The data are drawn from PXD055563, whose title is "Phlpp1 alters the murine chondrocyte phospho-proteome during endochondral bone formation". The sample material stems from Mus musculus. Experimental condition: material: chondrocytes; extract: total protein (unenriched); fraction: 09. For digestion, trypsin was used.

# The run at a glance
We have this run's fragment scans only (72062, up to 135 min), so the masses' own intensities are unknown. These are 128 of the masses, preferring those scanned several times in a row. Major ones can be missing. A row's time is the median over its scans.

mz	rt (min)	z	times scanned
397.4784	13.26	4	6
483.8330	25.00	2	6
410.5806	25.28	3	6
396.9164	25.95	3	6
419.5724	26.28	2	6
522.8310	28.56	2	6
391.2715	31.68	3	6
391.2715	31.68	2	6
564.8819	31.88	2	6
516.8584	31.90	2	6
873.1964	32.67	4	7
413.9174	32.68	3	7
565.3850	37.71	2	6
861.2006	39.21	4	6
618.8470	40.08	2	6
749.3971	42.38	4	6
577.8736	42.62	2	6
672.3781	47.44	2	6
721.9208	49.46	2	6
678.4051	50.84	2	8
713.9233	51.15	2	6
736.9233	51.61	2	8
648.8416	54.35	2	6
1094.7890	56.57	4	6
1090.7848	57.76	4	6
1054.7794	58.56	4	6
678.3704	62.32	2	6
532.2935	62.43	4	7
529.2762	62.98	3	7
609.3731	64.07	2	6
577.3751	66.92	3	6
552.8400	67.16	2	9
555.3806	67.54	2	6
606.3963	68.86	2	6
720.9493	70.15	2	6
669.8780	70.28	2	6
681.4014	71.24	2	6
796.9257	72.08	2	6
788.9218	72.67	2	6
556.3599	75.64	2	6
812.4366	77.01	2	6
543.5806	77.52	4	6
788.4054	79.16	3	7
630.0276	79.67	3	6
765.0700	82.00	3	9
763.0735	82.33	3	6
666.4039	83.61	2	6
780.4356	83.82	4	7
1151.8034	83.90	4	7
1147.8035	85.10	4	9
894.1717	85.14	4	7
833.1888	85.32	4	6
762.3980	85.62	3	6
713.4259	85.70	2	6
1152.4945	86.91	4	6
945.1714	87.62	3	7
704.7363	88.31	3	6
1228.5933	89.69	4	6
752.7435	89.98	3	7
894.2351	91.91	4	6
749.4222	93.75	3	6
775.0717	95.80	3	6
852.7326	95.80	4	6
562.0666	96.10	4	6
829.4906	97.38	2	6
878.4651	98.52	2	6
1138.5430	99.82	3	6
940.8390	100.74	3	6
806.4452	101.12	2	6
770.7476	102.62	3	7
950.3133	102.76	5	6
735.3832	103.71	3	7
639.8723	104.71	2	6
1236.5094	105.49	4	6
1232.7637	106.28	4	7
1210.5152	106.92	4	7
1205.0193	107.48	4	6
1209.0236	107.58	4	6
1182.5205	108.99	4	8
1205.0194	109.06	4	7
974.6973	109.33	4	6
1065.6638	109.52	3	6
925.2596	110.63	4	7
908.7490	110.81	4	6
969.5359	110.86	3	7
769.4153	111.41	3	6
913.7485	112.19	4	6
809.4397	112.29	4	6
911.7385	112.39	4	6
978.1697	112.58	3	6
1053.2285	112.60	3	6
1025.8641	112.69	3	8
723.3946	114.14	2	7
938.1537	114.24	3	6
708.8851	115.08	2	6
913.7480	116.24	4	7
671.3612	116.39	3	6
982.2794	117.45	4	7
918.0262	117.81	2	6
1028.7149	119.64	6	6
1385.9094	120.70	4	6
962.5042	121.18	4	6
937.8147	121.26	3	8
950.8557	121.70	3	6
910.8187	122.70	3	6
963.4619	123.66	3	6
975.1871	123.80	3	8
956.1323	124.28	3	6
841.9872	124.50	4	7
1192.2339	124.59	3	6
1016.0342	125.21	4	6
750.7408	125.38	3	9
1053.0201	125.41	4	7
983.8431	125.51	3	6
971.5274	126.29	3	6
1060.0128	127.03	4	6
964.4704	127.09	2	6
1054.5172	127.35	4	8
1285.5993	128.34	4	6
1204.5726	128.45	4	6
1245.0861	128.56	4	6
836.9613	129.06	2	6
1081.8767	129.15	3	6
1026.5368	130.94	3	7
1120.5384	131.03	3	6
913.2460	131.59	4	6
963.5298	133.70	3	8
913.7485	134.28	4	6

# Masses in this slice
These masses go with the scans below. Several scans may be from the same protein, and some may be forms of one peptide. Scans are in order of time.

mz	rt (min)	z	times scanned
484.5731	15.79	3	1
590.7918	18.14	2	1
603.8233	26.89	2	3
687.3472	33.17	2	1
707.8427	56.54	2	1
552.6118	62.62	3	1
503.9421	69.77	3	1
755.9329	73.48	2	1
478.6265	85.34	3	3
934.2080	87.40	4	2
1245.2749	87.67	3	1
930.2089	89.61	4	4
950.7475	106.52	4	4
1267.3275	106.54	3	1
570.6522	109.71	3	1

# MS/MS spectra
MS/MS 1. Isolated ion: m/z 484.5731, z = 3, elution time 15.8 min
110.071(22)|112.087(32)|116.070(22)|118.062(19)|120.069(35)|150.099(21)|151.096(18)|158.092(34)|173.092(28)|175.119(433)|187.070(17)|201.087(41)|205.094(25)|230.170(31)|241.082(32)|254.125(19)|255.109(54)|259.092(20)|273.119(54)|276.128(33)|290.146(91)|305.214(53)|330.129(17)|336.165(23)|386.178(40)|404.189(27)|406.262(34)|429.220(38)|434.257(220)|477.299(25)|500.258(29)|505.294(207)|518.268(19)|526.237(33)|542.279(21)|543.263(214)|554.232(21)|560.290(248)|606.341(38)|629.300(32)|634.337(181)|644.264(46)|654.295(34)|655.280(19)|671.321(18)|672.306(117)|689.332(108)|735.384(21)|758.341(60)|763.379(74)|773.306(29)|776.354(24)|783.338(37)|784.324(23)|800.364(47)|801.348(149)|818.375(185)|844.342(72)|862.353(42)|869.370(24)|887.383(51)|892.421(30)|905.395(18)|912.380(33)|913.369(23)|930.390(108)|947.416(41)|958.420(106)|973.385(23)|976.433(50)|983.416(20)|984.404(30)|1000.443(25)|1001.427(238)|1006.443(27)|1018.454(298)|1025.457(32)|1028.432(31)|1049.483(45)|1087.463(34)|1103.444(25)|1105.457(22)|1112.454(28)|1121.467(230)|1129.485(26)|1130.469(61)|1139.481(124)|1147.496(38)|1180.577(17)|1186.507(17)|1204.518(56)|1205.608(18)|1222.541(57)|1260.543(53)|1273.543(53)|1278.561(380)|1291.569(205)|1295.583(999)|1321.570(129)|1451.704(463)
Best match: [TMTpro]-EAEEENRDR
Estimated probability: 0.99
Other candidates: none in contention
Source protein: Ribosome biogenesis protein BRX1 homolog (Brix1, Q9DCA5)
Assigned peaks: 112.087: Imm-R-NH3 | 158.092: y(1)-NH3 | 173.092: int(AE-CO) | 175.119: y(1) | 201.087: int(AE) | 241.082: int(EE-H2O) | 259.092: int(EE) | 273.119: y(2)-NH3 | 290.146: y(2) | 305.214: intact tag | 330.129: int(AEE) | 336.165: y(5)-H2O 2+ | 386.178: int(NRD) | 406.262: a(1) | 429.220: y(3)-NH3 | 434.257: b(1) | 477.299: a(2) | 505.294: b(2) | 542.279: y(4)-H2O | 543.263: y(4)-NH3 | 560.290: y(4) | 606.341: a(3) | 634.337: b(3) | 671.321: y(5)-H2O | 672.306: y(5)-NH3 | 689.332: y(5) | 735.384: a(4) | 763.379: b(4) | 800.364: y(6)-H2O | 801.348: y(6)-NH3 | 818.375: y(6) | 892.421: b(5) | 930.390: y(7)-NH3 | 947.416: y(7) | 1000.443: y(8)-H2O | 1001.427: y(8)-NH3 | 1018.454: y(8) | 1451.704: precursor

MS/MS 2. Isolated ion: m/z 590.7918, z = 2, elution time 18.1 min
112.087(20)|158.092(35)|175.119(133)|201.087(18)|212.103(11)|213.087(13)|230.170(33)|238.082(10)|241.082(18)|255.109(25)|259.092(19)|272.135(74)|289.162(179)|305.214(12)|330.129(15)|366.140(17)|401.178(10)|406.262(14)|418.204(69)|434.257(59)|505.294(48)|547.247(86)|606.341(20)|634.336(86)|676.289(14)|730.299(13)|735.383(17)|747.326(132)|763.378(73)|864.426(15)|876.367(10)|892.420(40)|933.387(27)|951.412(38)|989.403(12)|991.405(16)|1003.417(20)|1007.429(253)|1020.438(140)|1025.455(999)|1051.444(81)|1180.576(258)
Relative to scan 1, this peptide measures about 271.13 Da lighter. Shared peaks include that scan's b(1), b(2), b(3), b(4), b(5) and y(1). Moved by the same mass: that scan's y(4) to 289.162 (y(2) here), y(5) to 418.204 (y(3) here), y(6) to 547.247 (y(4) here), y(7) to 676.289 (y(5) here), y(8) to 747.326 (y(6) here).
Best match: [TMTpro]-EAEEENR
Estimated probability: 0.99
Other candidates: none in contention
Source protein: Ribosome biogenesis protein BRX1 homolog (Brix1, Q9DCA5) (or a close relative)
Assigned peaks: 112.087: Imm-R-NH3 | 158.092: y(1)-NH3 | 175.119: y(1) | 272.135: y(2)-NH3 | 289.162: y(2) | 305.214: intact tag | 330.129: int(AEE) | 401.178: y(3)-NH3 | 406.262: a(1) | 418.204: y(3) | 434.257: b(1) | 505.294: b(2) | 547.247: y(4) | 606.341: a(3) | 634.336: b(3) | 676.289: y(5) | 730.299: y(6)-NH3 | 735.383: a(4) | 747.326: y(6) | 763.378: b(4) | 864.426: a(5) | 892.420: b(5) | 1180.576: precursor

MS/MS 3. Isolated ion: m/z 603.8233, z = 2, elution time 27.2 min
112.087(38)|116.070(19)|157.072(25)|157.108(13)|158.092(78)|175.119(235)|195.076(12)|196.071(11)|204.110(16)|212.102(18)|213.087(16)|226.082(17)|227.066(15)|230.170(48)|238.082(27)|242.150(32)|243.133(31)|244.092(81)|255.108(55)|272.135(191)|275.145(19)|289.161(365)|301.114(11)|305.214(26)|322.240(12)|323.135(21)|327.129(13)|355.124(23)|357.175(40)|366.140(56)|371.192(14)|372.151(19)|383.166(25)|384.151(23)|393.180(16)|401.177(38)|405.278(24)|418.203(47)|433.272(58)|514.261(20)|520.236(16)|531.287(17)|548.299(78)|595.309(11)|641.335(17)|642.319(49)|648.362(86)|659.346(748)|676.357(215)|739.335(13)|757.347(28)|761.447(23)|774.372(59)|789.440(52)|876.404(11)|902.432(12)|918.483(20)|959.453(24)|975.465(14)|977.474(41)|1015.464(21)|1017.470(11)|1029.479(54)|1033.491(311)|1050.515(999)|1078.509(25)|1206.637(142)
Best match: [TMTpro]-QDGAIENR
Estimated probability: 0.99
Other candidates: none in contention
Source protein: Plasma membrane calcium-transporting ATPase 1 (Atp2b1, G5E829)
Assigned peaks: 112.087: Imm-R-NH3 | 157.108: y(1)-H2O | 158.092: y(1)-NH3 | 175.119: y(1) | 226.082: int(EN-H2O) | 242.150: int(GAI) | 243.133: int(IE) | 244.092: int(EN) | 272.135: y(2)-NH3 | 289.161: y(2) | 305.214: intact tag | 357.175: int(IEN) | 371.192: int(GAIE) | 401.177: y(3)-NH3 | 405.278: a(1) | 418.203: y(3) | 433.272: b(1) | 514.261: y(4)-NH3 | 531.287: y(4) | 548.299: b(2) | 595.309: precursor-NH3 2+ | 641.335: y(6)-H2O | 642.319: y(6)-NH3 | 648.362: a(4) | 659.346: y(6) | 676.357: b(4) | 757.347: y(7)-NH3 | 761.447: a(5) | 774.372: y(7) | 789.440: b(5) | 918.483: b(6) | 1206.637: precursor

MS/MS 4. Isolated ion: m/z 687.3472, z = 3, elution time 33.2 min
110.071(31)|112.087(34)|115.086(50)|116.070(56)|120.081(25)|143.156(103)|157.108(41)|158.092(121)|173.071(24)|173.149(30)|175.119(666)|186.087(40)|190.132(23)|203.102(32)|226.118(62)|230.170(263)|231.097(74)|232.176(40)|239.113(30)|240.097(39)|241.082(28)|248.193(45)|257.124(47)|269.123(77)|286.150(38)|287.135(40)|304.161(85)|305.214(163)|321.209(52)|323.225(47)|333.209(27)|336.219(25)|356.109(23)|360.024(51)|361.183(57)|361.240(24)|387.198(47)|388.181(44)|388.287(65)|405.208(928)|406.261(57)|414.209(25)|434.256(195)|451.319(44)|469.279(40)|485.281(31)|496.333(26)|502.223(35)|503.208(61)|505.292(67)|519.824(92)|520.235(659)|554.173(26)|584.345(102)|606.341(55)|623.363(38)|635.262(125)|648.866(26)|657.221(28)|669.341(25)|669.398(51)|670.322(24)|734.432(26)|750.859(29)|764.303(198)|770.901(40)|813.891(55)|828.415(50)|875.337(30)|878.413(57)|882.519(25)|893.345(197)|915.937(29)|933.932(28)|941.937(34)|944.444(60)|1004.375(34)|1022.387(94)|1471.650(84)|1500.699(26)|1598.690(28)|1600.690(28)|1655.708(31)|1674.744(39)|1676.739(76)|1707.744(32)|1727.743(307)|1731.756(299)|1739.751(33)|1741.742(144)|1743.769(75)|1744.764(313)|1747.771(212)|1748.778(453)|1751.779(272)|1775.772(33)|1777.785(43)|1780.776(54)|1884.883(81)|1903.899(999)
Best match: [TMTpro]-EATK[TMTpro]EEEDDTER
Estimated probability: 0.99
Other candidates: none in contention
Source protein: Protein canopy homolog 4 (Cnpy4, Q8BQ47)
Assigned peaks: 112.087: Imm-R-NH3 | 157.108: y(1)-H2O | 158.092: y(1)-NH3 | 175.119: y(1) | 203.102: int(TE-CO) | 231.097: int(TE) | 286.150: y(2)-H2O | 287.135: y(2)-NH3 | 304.161: y(2) | 305.214: intact tag | 387.198: y(3)-H2O | 388.181: y(3)-NH3 | 405.208: y(3) | 406.261: a(1) | 434.256: b(1) | 502.223: y(4)-H2O | 503.208: y(4)-NH3 | 505.292: b(2) | 519.824: b(4) 2+ | 520.235: y(4) | 584.345: b(5) 2+ | 606.341: b(3) | 635.262: y(5) | 648.866: b(6) 2+ | 734.432: int(ATK[TMTpro]E) | 764.303: y(6) | 770.901: b(8) 2+ | 813.891: y(11) 2+ | 828.415: b(9) 2+ | 875.337: y(7)-H2O | 893.345: y(7) | 1004.375: y(8)-H2O | 1022.387: y(8)

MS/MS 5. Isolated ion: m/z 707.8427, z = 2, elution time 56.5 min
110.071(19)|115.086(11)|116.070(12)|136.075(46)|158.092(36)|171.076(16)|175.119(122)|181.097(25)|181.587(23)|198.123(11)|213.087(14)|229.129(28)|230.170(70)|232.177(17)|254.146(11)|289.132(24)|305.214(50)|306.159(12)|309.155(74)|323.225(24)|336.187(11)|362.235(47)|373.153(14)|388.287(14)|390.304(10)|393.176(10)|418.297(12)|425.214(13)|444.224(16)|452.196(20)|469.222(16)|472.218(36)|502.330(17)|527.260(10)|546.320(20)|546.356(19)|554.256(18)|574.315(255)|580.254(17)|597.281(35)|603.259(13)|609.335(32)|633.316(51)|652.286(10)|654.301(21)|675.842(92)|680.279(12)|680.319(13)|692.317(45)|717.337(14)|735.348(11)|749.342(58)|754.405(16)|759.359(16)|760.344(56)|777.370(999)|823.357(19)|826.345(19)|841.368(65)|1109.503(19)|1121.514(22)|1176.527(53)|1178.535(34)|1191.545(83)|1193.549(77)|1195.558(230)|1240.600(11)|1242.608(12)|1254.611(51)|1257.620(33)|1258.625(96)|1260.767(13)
Best match: [TMTpro]-GPDPM[Oxidation]QYMR
Estimated probability: 0.99
Other candidates: none in contention
Source protein: Collagen alpha-1(II) chain (Col2a1, P28481)
Assigned peaks: 136.075: Imm-Y | 158.092: y(1)-NH3 | 175.119: y(1) | 289.132: y(2)-NH3 | 305.214: intact tag | 306.159: y(2) | 362.235: b(1) | 373.153: int(PM[Oxidation]Q) | 452.196: y(3)-NH3 | 469.222: y(3) | 546.320: a(3) | 574.315: b(3) | 580.254: y(4)-NH3 | 597.281: y(4) | 675.842: precursor-CH4SO 2+ | 680.319: y(5)-CH4SO | 754.405: b(5)-CH4SO | 777.370: y(6)-CH4SO | 841.368: y(6)

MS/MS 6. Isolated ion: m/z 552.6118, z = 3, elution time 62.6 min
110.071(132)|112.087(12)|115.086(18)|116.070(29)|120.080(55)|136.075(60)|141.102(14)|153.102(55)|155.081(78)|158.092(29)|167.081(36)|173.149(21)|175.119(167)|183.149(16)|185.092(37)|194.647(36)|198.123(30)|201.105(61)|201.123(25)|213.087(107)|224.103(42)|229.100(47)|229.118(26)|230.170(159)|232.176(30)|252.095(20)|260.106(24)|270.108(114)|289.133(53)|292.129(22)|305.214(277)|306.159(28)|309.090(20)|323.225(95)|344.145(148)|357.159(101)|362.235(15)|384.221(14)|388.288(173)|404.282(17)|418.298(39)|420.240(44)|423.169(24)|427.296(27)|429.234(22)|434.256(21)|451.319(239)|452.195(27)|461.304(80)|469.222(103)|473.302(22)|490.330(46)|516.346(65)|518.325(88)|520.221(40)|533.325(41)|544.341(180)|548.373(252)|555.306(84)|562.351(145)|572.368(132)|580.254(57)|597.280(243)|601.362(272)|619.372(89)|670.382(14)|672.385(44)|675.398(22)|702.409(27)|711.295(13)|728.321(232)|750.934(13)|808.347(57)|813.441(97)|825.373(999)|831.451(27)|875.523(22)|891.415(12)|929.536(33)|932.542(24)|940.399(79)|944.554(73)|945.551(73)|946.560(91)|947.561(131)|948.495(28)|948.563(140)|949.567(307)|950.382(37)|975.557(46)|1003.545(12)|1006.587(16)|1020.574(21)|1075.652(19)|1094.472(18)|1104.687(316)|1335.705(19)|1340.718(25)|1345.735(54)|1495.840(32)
Relative to scan 5, the neutral mass is about 241.14 Da heavier. The peaks in common include scan 5's y(1), y(2), y(3) and y(4).
Best match: EK[TMTpro]GPDPMQYMR
Estimated probability: 0.99
Other candidates: none in contention
Source protein: Collagen alpha-1(II) chain (Col2a1, P28481)
Assigned peaks: 112.087: Imm-R-NH3 | 136.075: Imm-Y | 158.092: y(1)-NH3 | 175.119: y(1) | 270.108: int(GPD) | 289.133: y(2)-NH3 | 305.214: intact tag | 306.159: y(2) | 357.159: int(PMQ) | 423.169: int(MQY) | 452.195: y(3)-NH3 | 469.222: y(3) | 520.221: int(PMQY) | 544.341: b(2)-H2O | 562.351: b(2) | 580.254: y(4)-NH3 | 597.280: y(4) | 601.362: b(3)-H2O | 619.372: b(3) | 702.409: int(K[TMTpro]GPD) | 711.295: y(5)-NH3 | 728.321: y(5) | 808.347: y(6)-NH3 | 813.441: b(5)-H2O | 825.373: y(6) | 831.451: b(5) | 940.399: y(7) | 1094.472: y(9)

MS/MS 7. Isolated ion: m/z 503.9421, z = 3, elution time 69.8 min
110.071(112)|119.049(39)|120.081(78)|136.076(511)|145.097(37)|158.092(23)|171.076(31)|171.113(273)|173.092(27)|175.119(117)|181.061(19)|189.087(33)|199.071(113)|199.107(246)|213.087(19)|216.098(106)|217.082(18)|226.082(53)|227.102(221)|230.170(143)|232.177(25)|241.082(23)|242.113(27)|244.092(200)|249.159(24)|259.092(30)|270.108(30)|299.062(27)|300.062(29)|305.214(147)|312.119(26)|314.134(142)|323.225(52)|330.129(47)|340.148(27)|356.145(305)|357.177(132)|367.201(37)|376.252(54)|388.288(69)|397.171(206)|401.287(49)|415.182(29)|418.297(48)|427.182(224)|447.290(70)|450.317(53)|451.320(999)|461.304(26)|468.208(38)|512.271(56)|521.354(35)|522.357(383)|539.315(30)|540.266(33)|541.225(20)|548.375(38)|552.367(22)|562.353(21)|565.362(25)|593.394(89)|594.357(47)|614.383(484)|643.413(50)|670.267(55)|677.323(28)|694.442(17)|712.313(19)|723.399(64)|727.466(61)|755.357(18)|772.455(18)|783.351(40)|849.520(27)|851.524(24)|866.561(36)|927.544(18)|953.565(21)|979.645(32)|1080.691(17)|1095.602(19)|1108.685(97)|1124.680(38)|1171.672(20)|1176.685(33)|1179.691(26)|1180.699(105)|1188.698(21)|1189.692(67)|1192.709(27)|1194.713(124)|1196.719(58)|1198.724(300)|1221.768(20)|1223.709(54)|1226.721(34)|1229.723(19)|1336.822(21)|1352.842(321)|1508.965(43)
Best match: NEIPEEALYK[TMTpro]
Estimated probability: 0.99
Other candidates: none in contention
Source protein: Plasma membrane calcium-transporting ATPase 1 (Atp2b1, G5E829)
Assigned peaks: 136.076: Imm-Y | 216.098: a(2) | 226.082: b(2)-H2O | 244.092: b(2) | 305.214: intact tag | 312.119: int(EEA-H2O) | 330.129: int(EEA) | 340.148: b(3)-NH3 | 356.145: int(PEE) | 357.177: b(3) | 427.182: int(PEEA) | 451.320: y(1) | 540.266: int(PEEAL) | 614.383: y(2) | 712.313: b(6) | 727.466: y(3) | 755.357: a(7) | 783.351: b(7) | 927.544: y(5)

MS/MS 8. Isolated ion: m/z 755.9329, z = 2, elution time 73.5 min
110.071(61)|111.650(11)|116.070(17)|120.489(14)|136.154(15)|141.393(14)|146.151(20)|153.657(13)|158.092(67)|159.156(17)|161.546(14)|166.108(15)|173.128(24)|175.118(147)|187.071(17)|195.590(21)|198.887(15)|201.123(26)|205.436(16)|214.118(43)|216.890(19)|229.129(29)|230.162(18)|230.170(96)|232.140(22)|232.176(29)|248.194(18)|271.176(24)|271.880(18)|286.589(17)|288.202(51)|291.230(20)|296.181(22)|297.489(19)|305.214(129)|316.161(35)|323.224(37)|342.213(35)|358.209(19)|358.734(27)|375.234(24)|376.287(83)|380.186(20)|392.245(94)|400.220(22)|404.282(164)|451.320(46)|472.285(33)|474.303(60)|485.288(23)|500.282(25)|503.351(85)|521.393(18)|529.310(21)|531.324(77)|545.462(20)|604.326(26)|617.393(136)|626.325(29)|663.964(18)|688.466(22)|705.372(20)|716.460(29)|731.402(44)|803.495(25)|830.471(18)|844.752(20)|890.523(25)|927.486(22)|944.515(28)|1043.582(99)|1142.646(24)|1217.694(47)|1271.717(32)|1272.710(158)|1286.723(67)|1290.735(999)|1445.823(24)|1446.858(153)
Best match: [TMTpro]-VVNVSSM[Oxidation]VSLR
Estimated probability: 0.99
Other candidates: none in contention
Source protein: Carbonyl reductase [NADPH] 1 (Cbr1, P48758)
Assigned peaks: 158.092: y(1)-NH3 | 175.118: y(1) | 271.176: y(2)-NH3 | 288.202: y(2) | 305.214: intact tag | 358.209: y(3)-NH3 | 375.234: y(3) | 376.287: a(1) | 400.220: int(VNVS) | 404.282: b(1) | 474.303: y(4) | 503.351: b(2) | 617.393: b(3) | 688.466: a(4) | 716.460: b(4) | 731.402: y(7)-CH4SO | 803.495: b(5) | 830.471: y(8)-CH4SO | 890.523: b(6) | 944.515: y(9)-CH4SO | 1043.582: y(10)-CH4SO

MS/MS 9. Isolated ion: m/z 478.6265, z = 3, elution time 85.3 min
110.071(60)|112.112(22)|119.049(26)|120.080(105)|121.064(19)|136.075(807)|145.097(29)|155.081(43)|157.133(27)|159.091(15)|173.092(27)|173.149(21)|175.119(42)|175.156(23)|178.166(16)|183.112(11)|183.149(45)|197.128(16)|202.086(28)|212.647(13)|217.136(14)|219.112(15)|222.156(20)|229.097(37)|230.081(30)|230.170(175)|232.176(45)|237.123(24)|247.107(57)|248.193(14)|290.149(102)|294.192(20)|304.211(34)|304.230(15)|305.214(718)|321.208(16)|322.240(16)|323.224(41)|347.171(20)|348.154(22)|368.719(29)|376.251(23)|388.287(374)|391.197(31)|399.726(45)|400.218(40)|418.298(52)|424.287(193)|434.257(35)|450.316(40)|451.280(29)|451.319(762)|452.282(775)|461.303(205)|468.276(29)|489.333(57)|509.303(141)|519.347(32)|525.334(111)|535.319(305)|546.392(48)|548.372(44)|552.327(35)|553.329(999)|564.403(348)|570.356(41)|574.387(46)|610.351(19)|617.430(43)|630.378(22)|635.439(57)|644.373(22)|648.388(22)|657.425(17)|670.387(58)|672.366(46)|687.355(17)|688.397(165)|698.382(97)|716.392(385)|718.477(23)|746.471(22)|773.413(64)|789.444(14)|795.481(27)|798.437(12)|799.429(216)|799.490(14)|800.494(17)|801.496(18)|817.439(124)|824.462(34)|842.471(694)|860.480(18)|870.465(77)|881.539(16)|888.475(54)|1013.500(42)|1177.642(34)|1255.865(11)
Best match: not identified

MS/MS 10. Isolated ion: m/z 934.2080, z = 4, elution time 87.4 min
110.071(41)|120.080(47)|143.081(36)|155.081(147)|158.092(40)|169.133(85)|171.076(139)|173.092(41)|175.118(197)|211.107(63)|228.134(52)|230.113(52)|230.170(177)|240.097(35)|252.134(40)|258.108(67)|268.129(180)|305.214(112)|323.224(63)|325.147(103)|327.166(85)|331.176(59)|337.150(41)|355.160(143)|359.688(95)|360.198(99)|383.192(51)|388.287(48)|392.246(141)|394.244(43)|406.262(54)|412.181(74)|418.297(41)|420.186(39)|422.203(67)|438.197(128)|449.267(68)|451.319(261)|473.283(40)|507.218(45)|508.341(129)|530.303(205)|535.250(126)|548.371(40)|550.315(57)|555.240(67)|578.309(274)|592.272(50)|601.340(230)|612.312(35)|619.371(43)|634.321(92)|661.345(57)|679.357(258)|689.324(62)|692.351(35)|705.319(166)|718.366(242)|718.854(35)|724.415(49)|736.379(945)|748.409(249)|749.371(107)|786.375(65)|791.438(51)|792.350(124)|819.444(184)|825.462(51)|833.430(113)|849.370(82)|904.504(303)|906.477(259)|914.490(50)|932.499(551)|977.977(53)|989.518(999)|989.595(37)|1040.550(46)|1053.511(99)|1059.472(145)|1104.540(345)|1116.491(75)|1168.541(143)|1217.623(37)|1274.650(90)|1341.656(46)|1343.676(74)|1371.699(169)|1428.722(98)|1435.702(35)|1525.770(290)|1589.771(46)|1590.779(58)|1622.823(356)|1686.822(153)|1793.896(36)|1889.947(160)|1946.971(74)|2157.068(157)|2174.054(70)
Best match: [TMTpro]-SGETGPVGP[Oxidation]PGSP[Oxidation]GPPGP[Oxidation]P[Oxidation]GPPGPGIDM[Oxidation]SAFAGLGQR
Estimated probability: 0.10
Other candidates: [TMTpro]-SGETGPVGP[Oxidation]PGSP[Oxidation]GPP[Oxidation]GP[Oxidation]PGPPGPGIDM[Oxidation]SAFAGLGQR, probability 0.10; [TMTpro]-SGETGPVGPP[Oxidation]GSP[Oxidation]GP[Oxidation]PGP[Oxidation]PGPPGPGIDM[Oxidation]SAFAGLGQR, probability 0.10; [TMTpro]-SGETGPVGP[Oxidation]PGSP[Oxidation]GP[Oxidation]PGPP[Oxidation]GPPGPGIDM[Oxidation]SAFAGLGQR, probability 0.10; another sequence or form, probability 0.60
Same sequence; the site is what is uncertain.
Source protein: Collagen alpha-1(II) chain (Col2a1, P28481), if the peptide is right
Assigned peaks under the best match: 120.080: Imm-F | 143.081: int(GP[Oxidation]-CO) | 155.081: int(GP) | 158.092: y(1)-NH3 | 171.076: int(GP[Oxidation]) | 175.118: y(1) | 211.107: int(P[Oxidation]P) | 228.134: int(GLG) | 240.097: int(GSP[Oxidation]-H2O) | 252.134: int(GPP) | 258.108: int(GSP[Oxidation]) | 268.129: int(GP[Oxidation]P) | 305.214: intact tag | 325.147: int(GP[Oxidation]PG) | 355.160: int(P[Oxidation]PGS) | 360.198: y(3) | 383.192: int(PGID) | 392.246: b(1) | 412.181: int(PGSP[Oxidation]G) | 422.203: int(P[Oxidation]GPPG) | 438.197: int(PGP[Oxidation]P[Oxidation]G) | 449.267: b(2) | 473.283: y(4) | 530.303: y(5) | 535.250: int(P[Oxidation]GPPGP[Oxidation]) | 550.315: a(3) | 578.309: b(3) | 601.340: y(6) | 661.345: b(4)-H2O | 679.357: b(4) | 736.379: b(5) | 748.409: y(7) | 819.444: y(8) | 833.430: b(6) | 904.504: a(7) | 906.477: y(9) | 914.490: b(7)-H2O | 932.499: b(7) | 989.518: b(8) | 1053.511: y(10) | 1104.540: y(11)-CH4SO | 1168.541: y(11) | 1217.623: y(12)-CH4SO | 1274.650: y(13)-CH4SO | 1343.676: b(12) | 1371.699: y(14)-CH4SO | 1428.722: y(15)-CH4SO | 1435.702: y(14) | 1525.770: y(16)-CH4SO | 1589.771: y(16) | 1590.779: y(16) isotope | 1622.823: y(17)-CH4SO | 1686.822: y(17) | 2157.068: y(23)-CH4SO

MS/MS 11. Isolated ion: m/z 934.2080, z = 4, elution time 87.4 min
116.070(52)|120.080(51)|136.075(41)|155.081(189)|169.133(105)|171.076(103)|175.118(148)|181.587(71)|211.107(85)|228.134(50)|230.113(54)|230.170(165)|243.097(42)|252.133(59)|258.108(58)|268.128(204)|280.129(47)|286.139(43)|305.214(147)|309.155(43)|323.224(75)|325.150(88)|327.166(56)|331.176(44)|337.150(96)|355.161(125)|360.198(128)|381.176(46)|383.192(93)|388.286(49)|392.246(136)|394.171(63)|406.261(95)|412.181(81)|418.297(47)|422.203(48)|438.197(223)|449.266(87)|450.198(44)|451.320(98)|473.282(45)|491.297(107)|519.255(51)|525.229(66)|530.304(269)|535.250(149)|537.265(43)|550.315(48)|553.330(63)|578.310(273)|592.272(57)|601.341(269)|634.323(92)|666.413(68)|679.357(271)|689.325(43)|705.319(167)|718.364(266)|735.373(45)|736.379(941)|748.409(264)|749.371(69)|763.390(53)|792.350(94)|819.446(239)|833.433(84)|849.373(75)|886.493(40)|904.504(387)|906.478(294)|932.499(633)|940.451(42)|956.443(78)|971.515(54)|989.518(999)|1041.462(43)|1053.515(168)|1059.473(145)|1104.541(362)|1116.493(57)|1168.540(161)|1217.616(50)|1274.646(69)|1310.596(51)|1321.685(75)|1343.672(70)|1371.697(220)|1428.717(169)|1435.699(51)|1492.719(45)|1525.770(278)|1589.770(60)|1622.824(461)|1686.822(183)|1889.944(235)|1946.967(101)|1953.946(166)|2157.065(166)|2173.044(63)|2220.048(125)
Best match: [TMTpro]-SGETGPVGPP[Oxidation]GSPGP[Oxidation]P[Oxidation]GP[Oxidation]PGPPGPGIDM[Oxidation]SAFAGLGQR
Estimated probability: 0.20
Other candidates: [TMTpro]-SGETGPVGP[Oxidation]PGSPGP[Oxidation]P[Oxidation]GPP[Oxidation]GPPGPGIDM[Oxidation]SAFAGLGQR, probability 0.20; [TMTpro]-SGETGPVGP[Oxidation]PGSPGPP[Oxidation]GP[Oxidation]P[Oxidation]GPPGPGIDM[Oxidation]SAFAGLGQR, probability 0.15; [TMTpro]-SGETGPVGP[Oxidation]PGSP[Oxidation]GPP[Oxidation]GP[Oxidation]PGPPGPGIDM[Oxidation]SAFAGLGQR, probability 0.10; another sequence or form, probability 0.35
Same sequence; the site is what is uncertain.
Source protein: Collagen alpha-1(II) chain (Col2a1, P28481), if the peptide is right
Assigned peaks under the best match: 120.080: Imm-F | 155.081: int(GP) | 171.076: int(P[Oxidation]G) | 175.118: y(1) | 211.107: int(PP[Oxidation]) | 228.134: int(GLG) | 252.133: int(PGP) | 258.108: int(P[Oxidation]GS) | 268.128: int(GPP[Oxidation]) | 286.139: int(GID) | 305.214: intact tag | 309.155: int(GPPG) | 325.150: int(GPP[Oxidation]G) | 355.161: int(PP[Oxidation]GS) | 360.198: y(3) | 381.176: int(PGP[Oxidation]P[Oxidation]) | 383.192: int(PGID) | 392.246: b(1) | 412.181: int(P[Oxidation]GSPG) | 438.197: int(PGP[Oxidation]P[Oxidation]G) | 449.266: b(2) | 473.282: y(4) | 519.255: int(P[Oxidation]PGPPG) | 525.229: int(P[Oxidation]GSPGP[Oxidation]) | 530.304: y(5) | 535.250: int(P[Oxidation]GP[Oxidation]PGP) | 537.265: int(PGPGID) | 550.315: a(3) | 578.310: b(3) | 601.341: y(6) | 679.357: b(4) | 736.379: b(5) | 748.409: y(7) | 819.446: y(8) | 833.433: b(6) | 904.504: a(7) | 906.478: y(9) | 932.499: b(7) | 971.515: b(8)-H2O | 989.518: b(8) | 1053.515: y(10) | 1104.541: y(11)-CH4SO | 1168.540: y(11) | 1274.646: y(13)-CH4SO | 1343.672: b(12) | 1371.697: y(14)-CH4SO | 1428.717: y(15)-CH4SO | 1435.699: y(14) | 1492.719: y(15) | 1525.770: y(16)-CH4SO | 1589.770: y(16) | 1622.824: y(17)-CH4SO | 1686.822: y(17) | 1889.944: y(20)-CH4SO | 1946.967: y(21)-CH4SO | 1953.946: y(20) | 2220.048: y(23)-NH3

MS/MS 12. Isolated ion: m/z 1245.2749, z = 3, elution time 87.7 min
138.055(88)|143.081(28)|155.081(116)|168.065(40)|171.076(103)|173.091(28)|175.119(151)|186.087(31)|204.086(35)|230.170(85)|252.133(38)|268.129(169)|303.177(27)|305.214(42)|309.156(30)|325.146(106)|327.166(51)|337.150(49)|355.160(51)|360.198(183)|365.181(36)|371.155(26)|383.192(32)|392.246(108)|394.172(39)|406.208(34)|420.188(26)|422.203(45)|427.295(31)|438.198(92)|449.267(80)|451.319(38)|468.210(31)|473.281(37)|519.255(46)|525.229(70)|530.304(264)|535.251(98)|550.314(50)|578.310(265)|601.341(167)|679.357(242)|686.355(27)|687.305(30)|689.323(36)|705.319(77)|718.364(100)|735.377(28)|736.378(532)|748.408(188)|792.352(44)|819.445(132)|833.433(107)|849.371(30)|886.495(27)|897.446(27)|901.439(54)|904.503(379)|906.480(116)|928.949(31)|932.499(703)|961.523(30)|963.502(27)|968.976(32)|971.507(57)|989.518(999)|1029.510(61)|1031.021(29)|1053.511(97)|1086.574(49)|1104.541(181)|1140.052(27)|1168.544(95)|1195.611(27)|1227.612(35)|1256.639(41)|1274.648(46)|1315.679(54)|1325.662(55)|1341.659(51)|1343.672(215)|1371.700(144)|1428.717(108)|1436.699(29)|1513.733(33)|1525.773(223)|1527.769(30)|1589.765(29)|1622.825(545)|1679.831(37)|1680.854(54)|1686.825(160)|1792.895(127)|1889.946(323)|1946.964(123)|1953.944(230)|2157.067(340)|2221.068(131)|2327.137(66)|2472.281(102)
Best match: [TMTpro]-SGETGPVGPP[Oxidation]GSP[Oxidation]GPP[Oxidation]GPP[Oxidation]GPPGPGIDM[Oxidation]SAFAGLGQR
Estimated probability: 0.65
Other candidates: another sequence or form, probability 0.35
Source protein: Collagen alpha-1(II) chain (Col2a1, P28481), if the peptide is right
Assigned peaks: 143.081: int(P[Oxidation]G-CO) | 155.081: int(GP) | 171.076: int(P[Oxidation]G) | 175.119: y(1) | 186.087: int(GQ) | 252.133: int(GPP) | 268.129: int(GPP[Oxidation]) | 303.177: y(2) | 305.214: intact tag | 309.156: int(GPPG) | 355.160: int(PP[Oxidation]GS) | 360.198: y(3) | 365.181: int(PP[Oxidation]GP) | 371.155: int(P[Oxidation]GSP[Oxidation]) | 383.192: int(PGID) | 392.246: b(1) | 406.208: int(PPGPG) | 422.203: int(P[Oxidation]GPPG) | 438.198: int(P[Oxidation]GPP[Oxidation]G) | 449.267: b(2) | 468.210: int(PP[Oxidation]GSP[Oxidation]) | 473.281: y(4) | 519.255: int(PP[Oxidation]GPPG) | 525.229: int(PP[Oxidation]GSP[Oxidation]G) | 530.304: y(5) | 535.251: int(P[Oxidation]GPP[Oxidation]GP) | 550.314: a(3) | 578.310: b(3) | 601.341: y(6) | 679.357: b(4) | 736.378: b(5) | 748.408: y(7) | 819.445: y(8) | 833.433: b(6) | 904.503: a(7) | 906.480: y(9) | 928.949: y(19) 2+ | 932.499: b(7) | 961.523: a(8) | 971.507: b(8)-H2O | 989.518: b(8) | 1053.511: y(10) | 1086.574: b(9) | 1104.541: y(11)-CH4SO | 1168.544: y(11) | 1256.639: b(11) | 1274.648: y(13)-CH4SO | 1315.679: a(12) | 1325.662: b(12)-H2O | 1343.672: b(12) | 1371.700: y(14)-CH4SO | 1428.717: y(15)-CH4SO | 1513.733: b(14) | 1525.773: y(16)-CH4SO | 1589.765: y(16) | 1622.825: y(17)-CH4SO | 1686.825: y(17) | 1792.895: y(19)-CH4SO | 1889.946: y(20)-CH4SO | 1946.964: y(21)-CH4SO | 1953.944: y(20) | 2157.067: y(23)-CH4SO | 2221.068: y(23) | 2327.137: y(25)-CH4SO

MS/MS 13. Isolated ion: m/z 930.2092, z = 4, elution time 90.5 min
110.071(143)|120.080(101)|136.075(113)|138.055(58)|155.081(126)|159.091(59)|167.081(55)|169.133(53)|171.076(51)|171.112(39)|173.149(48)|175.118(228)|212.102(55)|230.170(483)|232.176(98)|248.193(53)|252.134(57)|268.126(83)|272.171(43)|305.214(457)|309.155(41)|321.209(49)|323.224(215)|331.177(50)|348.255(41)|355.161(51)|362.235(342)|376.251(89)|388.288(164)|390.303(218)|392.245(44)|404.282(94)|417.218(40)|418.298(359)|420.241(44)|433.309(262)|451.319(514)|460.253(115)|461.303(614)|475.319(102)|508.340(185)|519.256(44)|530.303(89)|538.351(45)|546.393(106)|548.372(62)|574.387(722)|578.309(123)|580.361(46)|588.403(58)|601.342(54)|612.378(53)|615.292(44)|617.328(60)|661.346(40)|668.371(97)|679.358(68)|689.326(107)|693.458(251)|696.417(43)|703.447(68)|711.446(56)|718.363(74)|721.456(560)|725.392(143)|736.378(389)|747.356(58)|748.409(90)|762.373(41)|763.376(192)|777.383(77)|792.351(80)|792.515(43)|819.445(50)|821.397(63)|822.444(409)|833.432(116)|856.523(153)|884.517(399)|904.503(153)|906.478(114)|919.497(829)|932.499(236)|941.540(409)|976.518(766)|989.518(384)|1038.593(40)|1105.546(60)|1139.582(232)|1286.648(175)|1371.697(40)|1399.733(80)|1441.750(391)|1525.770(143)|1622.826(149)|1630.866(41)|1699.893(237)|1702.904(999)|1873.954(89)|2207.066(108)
Best match: [TMTpro]-SGETGPVGPP[Oxidation]GSP[Oxidation]GPPGPPGPPGP[Oxidation]GIDM[Oxidation]SAFAGLGQR
Estimated probability: 0.10
Other candidates: [TMTpro]-SGETGPVGPP[Oxidation]GSP[Oxidation]GPP[Oxidation]GPPGPPGP[Oxidation]GIDMSAFAGLGQR, probability 0.05; [TMTpro]-SGETGPVGPP[Oxidation]GSP[Oxidation]GPPGPP[Oxidation]GPPGP[Oxidation]GIDMSAFAGLGQR, probability 0.05; [TMTpro]-SGETGPVGPP[Oxidation]GSP[Oxidation]GPPGPPGPP[Oxidation]GP[Oxidation]GIDMSAFAGLGQR, probability 0.05; another sequence or form, probability 0.75
Same sequence; the site is what is uncertain.
Source protein: Collagen alpha-1(II) chain (Col2a1, P28481), if the peptide is right
Assigned peaks under the best match: 120.080: Imm-F | 175.118: y(1) | 305.214: intact tag | 392.245: b(1) | 530.303: y(5) | 578.309: b(3) | 601.342: y(6) | 661.346: b(4)-H2O | 679.358: b(4) | 718.363: b(5)-H2O | 736.378: b(5) | 748.409: y(7) | 819.445: y(8) | 833.432: b(6) | 904.503: a(7) | 906.478: y(9) | 932.499: b(7) | 989.518: b(8)

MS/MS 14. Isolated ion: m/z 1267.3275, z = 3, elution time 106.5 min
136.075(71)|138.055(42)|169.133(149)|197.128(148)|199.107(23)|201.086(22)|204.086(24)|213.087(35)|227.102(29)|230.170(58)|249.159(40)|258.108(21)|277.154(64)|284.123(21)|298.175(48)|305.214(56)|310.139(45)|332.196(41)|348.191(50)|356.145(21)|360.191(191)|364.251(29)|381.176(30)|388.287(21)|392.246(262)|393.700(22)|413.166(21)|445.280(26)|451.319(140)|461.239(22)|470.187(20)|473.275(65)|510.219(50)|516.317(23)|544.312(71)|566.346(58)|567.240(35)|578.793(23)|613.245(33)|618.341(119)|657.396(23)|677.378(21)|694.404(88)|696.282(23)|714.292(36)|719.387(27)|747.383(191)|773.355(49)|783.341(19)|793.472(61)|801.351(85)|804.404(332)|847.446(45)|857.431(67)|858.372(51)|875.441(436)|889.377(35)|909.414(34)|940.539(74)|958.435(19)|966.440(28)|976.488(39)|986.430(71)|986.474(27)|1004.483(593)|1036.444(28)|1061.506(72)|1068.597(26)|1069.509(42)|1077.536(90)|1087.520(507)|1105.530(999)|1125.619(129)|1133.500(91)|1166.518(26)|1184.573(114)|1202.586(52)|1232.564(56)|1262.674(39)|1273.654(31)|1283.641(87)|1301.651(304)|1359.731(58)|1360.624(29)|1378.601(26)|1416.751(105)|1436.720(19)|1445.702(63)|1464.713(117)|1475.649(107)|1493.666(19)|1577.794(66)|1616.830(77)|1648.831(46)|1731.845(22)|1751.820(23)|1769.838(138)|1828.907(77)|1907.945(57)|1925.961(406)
Best match: [TMTpro]-SPEEGAETPVYLALLPPDAEGPHGQFVQDK[TMTpro]
Estimated probability: 0.99
Other candidates: none in contention
Source protein: Carbonyl reductase [NADPH] 1 (Cbr1, P48758)
Assigned peaks: 136.075: Imm-Y | 169.133: int(PV-CO) | 197.128: int(PV) | 199.107: int(TP) | 201.086: int(AE) | 213.087: int(PD) | 227.102: int(PE) | 249.159: int(YL-CO) | 258.108: int(EGA) | 277.154: int(YL) | 284.123: int(PDA) | 298.175: int(TPV) | 305.214: intact tag | 310.139: int(PPD) | 348.191: int(YLA) | 356.145: int(PEE) | 360.191: int(PVY) | 364.251: a(1) | 381.176: int(PPDA) | 392.246: b(1) | 413.166: int(PEEG) | 451.319: y(1) | 461.239: int(TPVY) | 470.187: int(PDAEG) | 473.275: int(PVYL) | 510.219: int(PPDAE) | 544.312: int(PVYLA) | 566.346: y(2) | 567.240: int(PPDAEG) | 613.245: int(PEEGAE) | 618.341: b(3) | 657.396: int(PVYLAL) | 677.378: y(3)-NH3 | 694.404: y(3) | 719.387: a(4) | 747.383: b(4) | 793.472: y(4) | 804.404: b(5) | 847.446: a(6) | 857.431: b(6)-H2O | 875.441: b(6) | 940.539: y(5) | 976.488: a(7) | 986.474: b(7)-H2O | 1004.483: b(7) | 1068.597: y(6) | 1077.536: a(8) | 1087.520: b(8)-H2O | 1105.530: b(8) | 1125.619: y(7) | 1184.573: b(9)-H2O | 1202.586: b(9) | 1262.674: y(8) | 1273.654: a(10) | 1283.641: b(10)-H2O | 1301.651: b(10) | 1359.731: y(9) | 1416.751: y(10) | 1436.720: a(11) | 1464.713: b(11) | 1577.794: b(12) | 1616.830: y(12) | 1648.831: b(13) | 1731.845: y(13) | 1828.907: y(14) | 1907.945: y(15)-H2O | 1925.961: y(15)

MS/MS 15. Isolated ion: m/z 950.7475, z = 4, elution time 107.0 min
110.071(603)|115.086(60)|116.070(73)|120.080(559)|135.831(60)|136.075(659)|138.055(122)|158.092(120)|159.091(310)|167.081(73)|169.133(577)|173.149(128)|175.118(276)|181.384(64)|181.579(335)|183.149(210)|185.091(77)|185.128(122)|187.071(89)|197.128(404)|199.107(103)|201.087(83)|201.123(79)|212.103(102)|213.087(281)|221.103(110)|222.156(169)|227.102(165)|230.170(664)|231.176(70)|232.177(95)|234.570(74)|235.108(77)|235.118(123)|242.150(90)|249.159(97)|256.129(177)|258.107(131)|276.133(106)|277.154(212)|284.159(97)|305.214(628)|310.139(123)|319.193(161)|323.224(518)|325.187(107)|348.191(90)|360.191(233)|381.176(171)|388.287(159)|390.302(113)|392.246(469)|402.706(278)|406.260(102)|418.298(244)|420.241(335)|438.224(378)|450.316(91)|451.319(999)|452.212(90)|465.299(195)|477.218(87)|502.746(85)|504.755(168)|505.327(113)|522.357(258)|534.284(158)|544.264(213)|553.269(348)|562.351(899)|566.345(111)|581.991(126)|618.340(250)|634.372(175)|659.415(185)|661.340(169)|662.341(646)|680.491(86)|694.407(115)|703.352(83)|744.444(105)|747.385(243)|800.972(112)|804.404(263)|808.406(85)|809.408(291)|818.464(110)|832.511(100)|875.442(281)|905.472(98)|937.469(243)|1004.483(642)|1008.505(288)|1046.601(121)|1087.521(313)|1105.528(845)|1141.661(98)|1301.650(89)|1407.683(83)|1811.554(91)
Same neutral mass as scan 14, at another charge and at about the same time. Shared peaks include that scan's b(5), b(6), b(7), b(8), b(10), y(1), y(2) and y(3).
Best match: [TMTpro]-SPEEGAETPVYLALLPPDAEGPHGQFVQDK[TMTpro]
Estimated probability: 0.90
Other candidates: none in contention
Source protein: Carbonyl reductase [NADPH] 1 (Cbr1, P48758)
Assigned peaks: 110.071: Imm-H | 120.080: Imm-F | 136.075: Imm-Y | 258.107: int(EGA) | 305.214: intact tag | 310.139: int(PPD) | 348.191: int(YLA) | 360.191: int(PVY) | 381.176: int(PPDA) | 392.246: b(1) | 451.319: y(1) | 566.345: y(2) | 618.340: b(3) | 694.407: y(3) | 747.385: b(4) | 804.404: b(5) | 875.442: b(6) | 1004.483: b(7) | 1087.521: b(8)-H2O | 1105.528: b(8) | 1301.650: b(10)

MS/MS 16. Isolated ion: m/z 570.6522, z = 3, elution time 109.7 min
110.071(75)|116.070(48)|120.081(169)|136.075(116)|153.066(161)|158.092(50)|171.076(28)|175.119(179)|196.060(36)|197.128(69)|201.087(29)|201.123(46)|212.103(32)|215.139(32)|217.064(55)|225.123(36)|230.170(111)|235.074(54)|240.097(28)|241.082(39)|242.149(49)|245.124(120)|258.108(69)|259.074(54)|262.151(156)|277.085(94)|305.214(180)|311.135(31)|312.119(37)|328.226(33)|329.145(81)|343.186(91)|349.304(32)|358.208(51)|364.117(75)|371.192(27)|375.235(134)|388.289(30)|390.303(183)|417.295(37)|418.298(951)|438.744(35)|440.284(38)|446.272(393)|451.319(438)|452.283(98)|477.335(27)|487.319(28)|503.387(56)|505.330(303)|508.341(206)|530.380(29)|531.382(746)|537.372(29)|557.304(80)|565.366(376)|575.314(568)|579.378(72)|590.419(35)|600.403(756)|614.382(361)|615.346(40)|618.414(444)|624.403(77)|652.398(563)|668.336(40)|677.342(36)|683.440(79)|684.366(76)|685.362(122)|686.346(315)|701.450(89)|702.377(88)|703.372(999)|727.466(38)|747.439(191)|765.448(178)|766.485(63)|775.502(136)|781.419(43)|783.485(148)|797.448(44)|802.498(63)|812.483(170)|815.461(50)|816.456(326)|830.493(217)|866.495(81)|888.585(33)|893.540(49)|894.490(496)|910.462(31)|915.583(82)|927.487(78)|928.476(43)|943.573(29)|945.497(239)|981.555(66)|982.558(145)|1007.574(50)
Best match: [TMTpro]-LLSM[Oxidation]ELQEALSR
Estimated probability: 0.99
Other candidates: none in contention
Source protein: Protein canopy homolog 4 (Cnpy4, Q8BQ47)
Assigned peaks: 158.092: y(1)-NH3 | 175.119: y(1) | 201.087: int(EA) | 201.123: int(LS) | 217.064: int(SM[Oxidation]-H2O) | 235.074: int(SM[Oxidation]) | 240.097: int(QE-H2O) | 242.149: int(LQ) | 245.124: y(2)-NH3 | 258.108: int(QE) | 259.074: int(M[Oxidation]E-H2O) | 262.151: y(2) | 277.085: int(M[Oxidation]E) | 305.214: intact tag | 311.135: int(QEA-H2O) | 329.145: int(QEA) | 343.186: y(6)-H2O 2+ | 358.208: y(3)-NH3 | 364.117: int(SM[Oxidation]E) | 371.192: int(ELQ) | 375.235: y(3) | 390.303: a(1) | 418.298: b(1) | 446.272: y(4) | 503.387: a(2) | 531.382: b(2) | 557.304: y(5)-H2O | 575.314: y(5) | 590.419: a(3) | 600.403: b(3)-H2O | 618.414: b(3) | 685.362: y(6)-H2O | 686.346: y(6)-NH3 | 701.450: b(4)-CH4SO | 703.372: y(6) | 747.439: b(4)-H2O | 765.448: b(4) | 816.456: y(7) | 830.493: b(5)-CH4SO | 866.495: a(5) | 894.490: b(5) | 927.487: y(8)-H2O | 928.476: y(8)-NH3 | 943.573: b(6)-CH4SO | 945.497: y(8) | 1007.574: b(6)

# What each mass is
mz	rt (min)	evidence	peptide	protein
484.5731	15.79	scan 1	[TMTpro]-EAEEENRDR	Brix1
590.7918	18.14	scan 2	[TMTpro]-EAEEENR	Brix1 (or a close relative)
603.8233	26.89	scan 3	[TMTpro]-QDGAIENR	Atp2b1
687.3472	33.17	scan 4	[TMTpro]-EATK[TMTpro]EEEDDTER	Cnpy4
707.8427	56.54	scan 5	[TMTpro]-GPDPM[Oxidation]QYMR	Col2a1
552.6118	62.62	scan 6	EK[TMTpro]GPDPMQYMR	Col2a1
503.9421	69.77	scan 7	NEIPEEALYK[TMTpro]	Atp2b1
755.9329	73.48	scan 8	[TMTpro]-VVNVSSM[Oxidation]VSLR	Cbr1
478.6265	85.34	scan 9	not assigned	-
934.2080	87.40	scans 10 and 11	[TMTpro]-SGETGPVGPP[Oxidation]GSPGP[Oxidation]P[Oxidation]GP[Oxidation]PGPPGPGIDM[Oxidation]SAFAGLGQR (only a guess)	Col2a1, if the peptide is right
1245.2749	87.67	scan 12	[TMTpro]-SGETGPVGPP[Oxidation]GSP[Oxidation]GPP[Oxidation]GPP[Oxidation]GPPGPGIDM[Oxidation]SAFAGLGQR (uncertain)	Col2a1, if the peptide is right
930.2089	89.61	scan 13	[TMTpro]-SGETGPVGPP[Oxidation]GSP[Oxidation]GPPGPPGPPGP[Oxidation]GIDM[Oxidation]SAFAGLGQR (only a guess)	Col2a1, if the peptide is right
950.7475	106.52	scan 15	[TMTpro]-SPEEGAETPVYLALLPPDAEGPHGQFVQDK[TMTpro]	Cbr1
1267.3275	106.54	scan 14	[TMTpro]-SPEEGAETPVYLALLPPDAEGPHGQFVQDK[TMTpro]	Cbr1
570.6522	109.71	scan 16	[TMTpro]-LLSM[Oxidation]ELQEALSR	Cnpy4

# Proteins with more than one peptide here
- Scans 1 and 2: 2 peptides of Ribosome biogenesis protein BRX1 homolog (Brix1, Q9DCA5). These scans cover residues 38-46 of its 353 residues. 1 of the peptides could also come from a close relative.
- Scans 3 and 7: 2 peptides of Plasma membrane calcium-transporting ATPase 1 (Atp2b1, G5E829). These scans cover residues 313-320 and 565-574 of its 1220 residues.
- Scans 4 and 16: 2 peptides of Protein canopy homolog 4 (Cnpy4, Q8BQ47). These scans cover residues 28-39 and 49-60 of its 245 residues.
- Scans 5 and 6: 2 peptides of Collagen alpha-1(II) chain (Col2a1, P28481). These scans cover residues 1230-1240 of its 1487 residues. Scans 10, 11, 12 and 13 may belong here too.
- Scans 8, 14 and 15: 2 peptides of Carbonyl reductase [NADPH] 1 (Cbr1, P48758). These scans cover residues 135-145 and 243-272 of its 277 residues.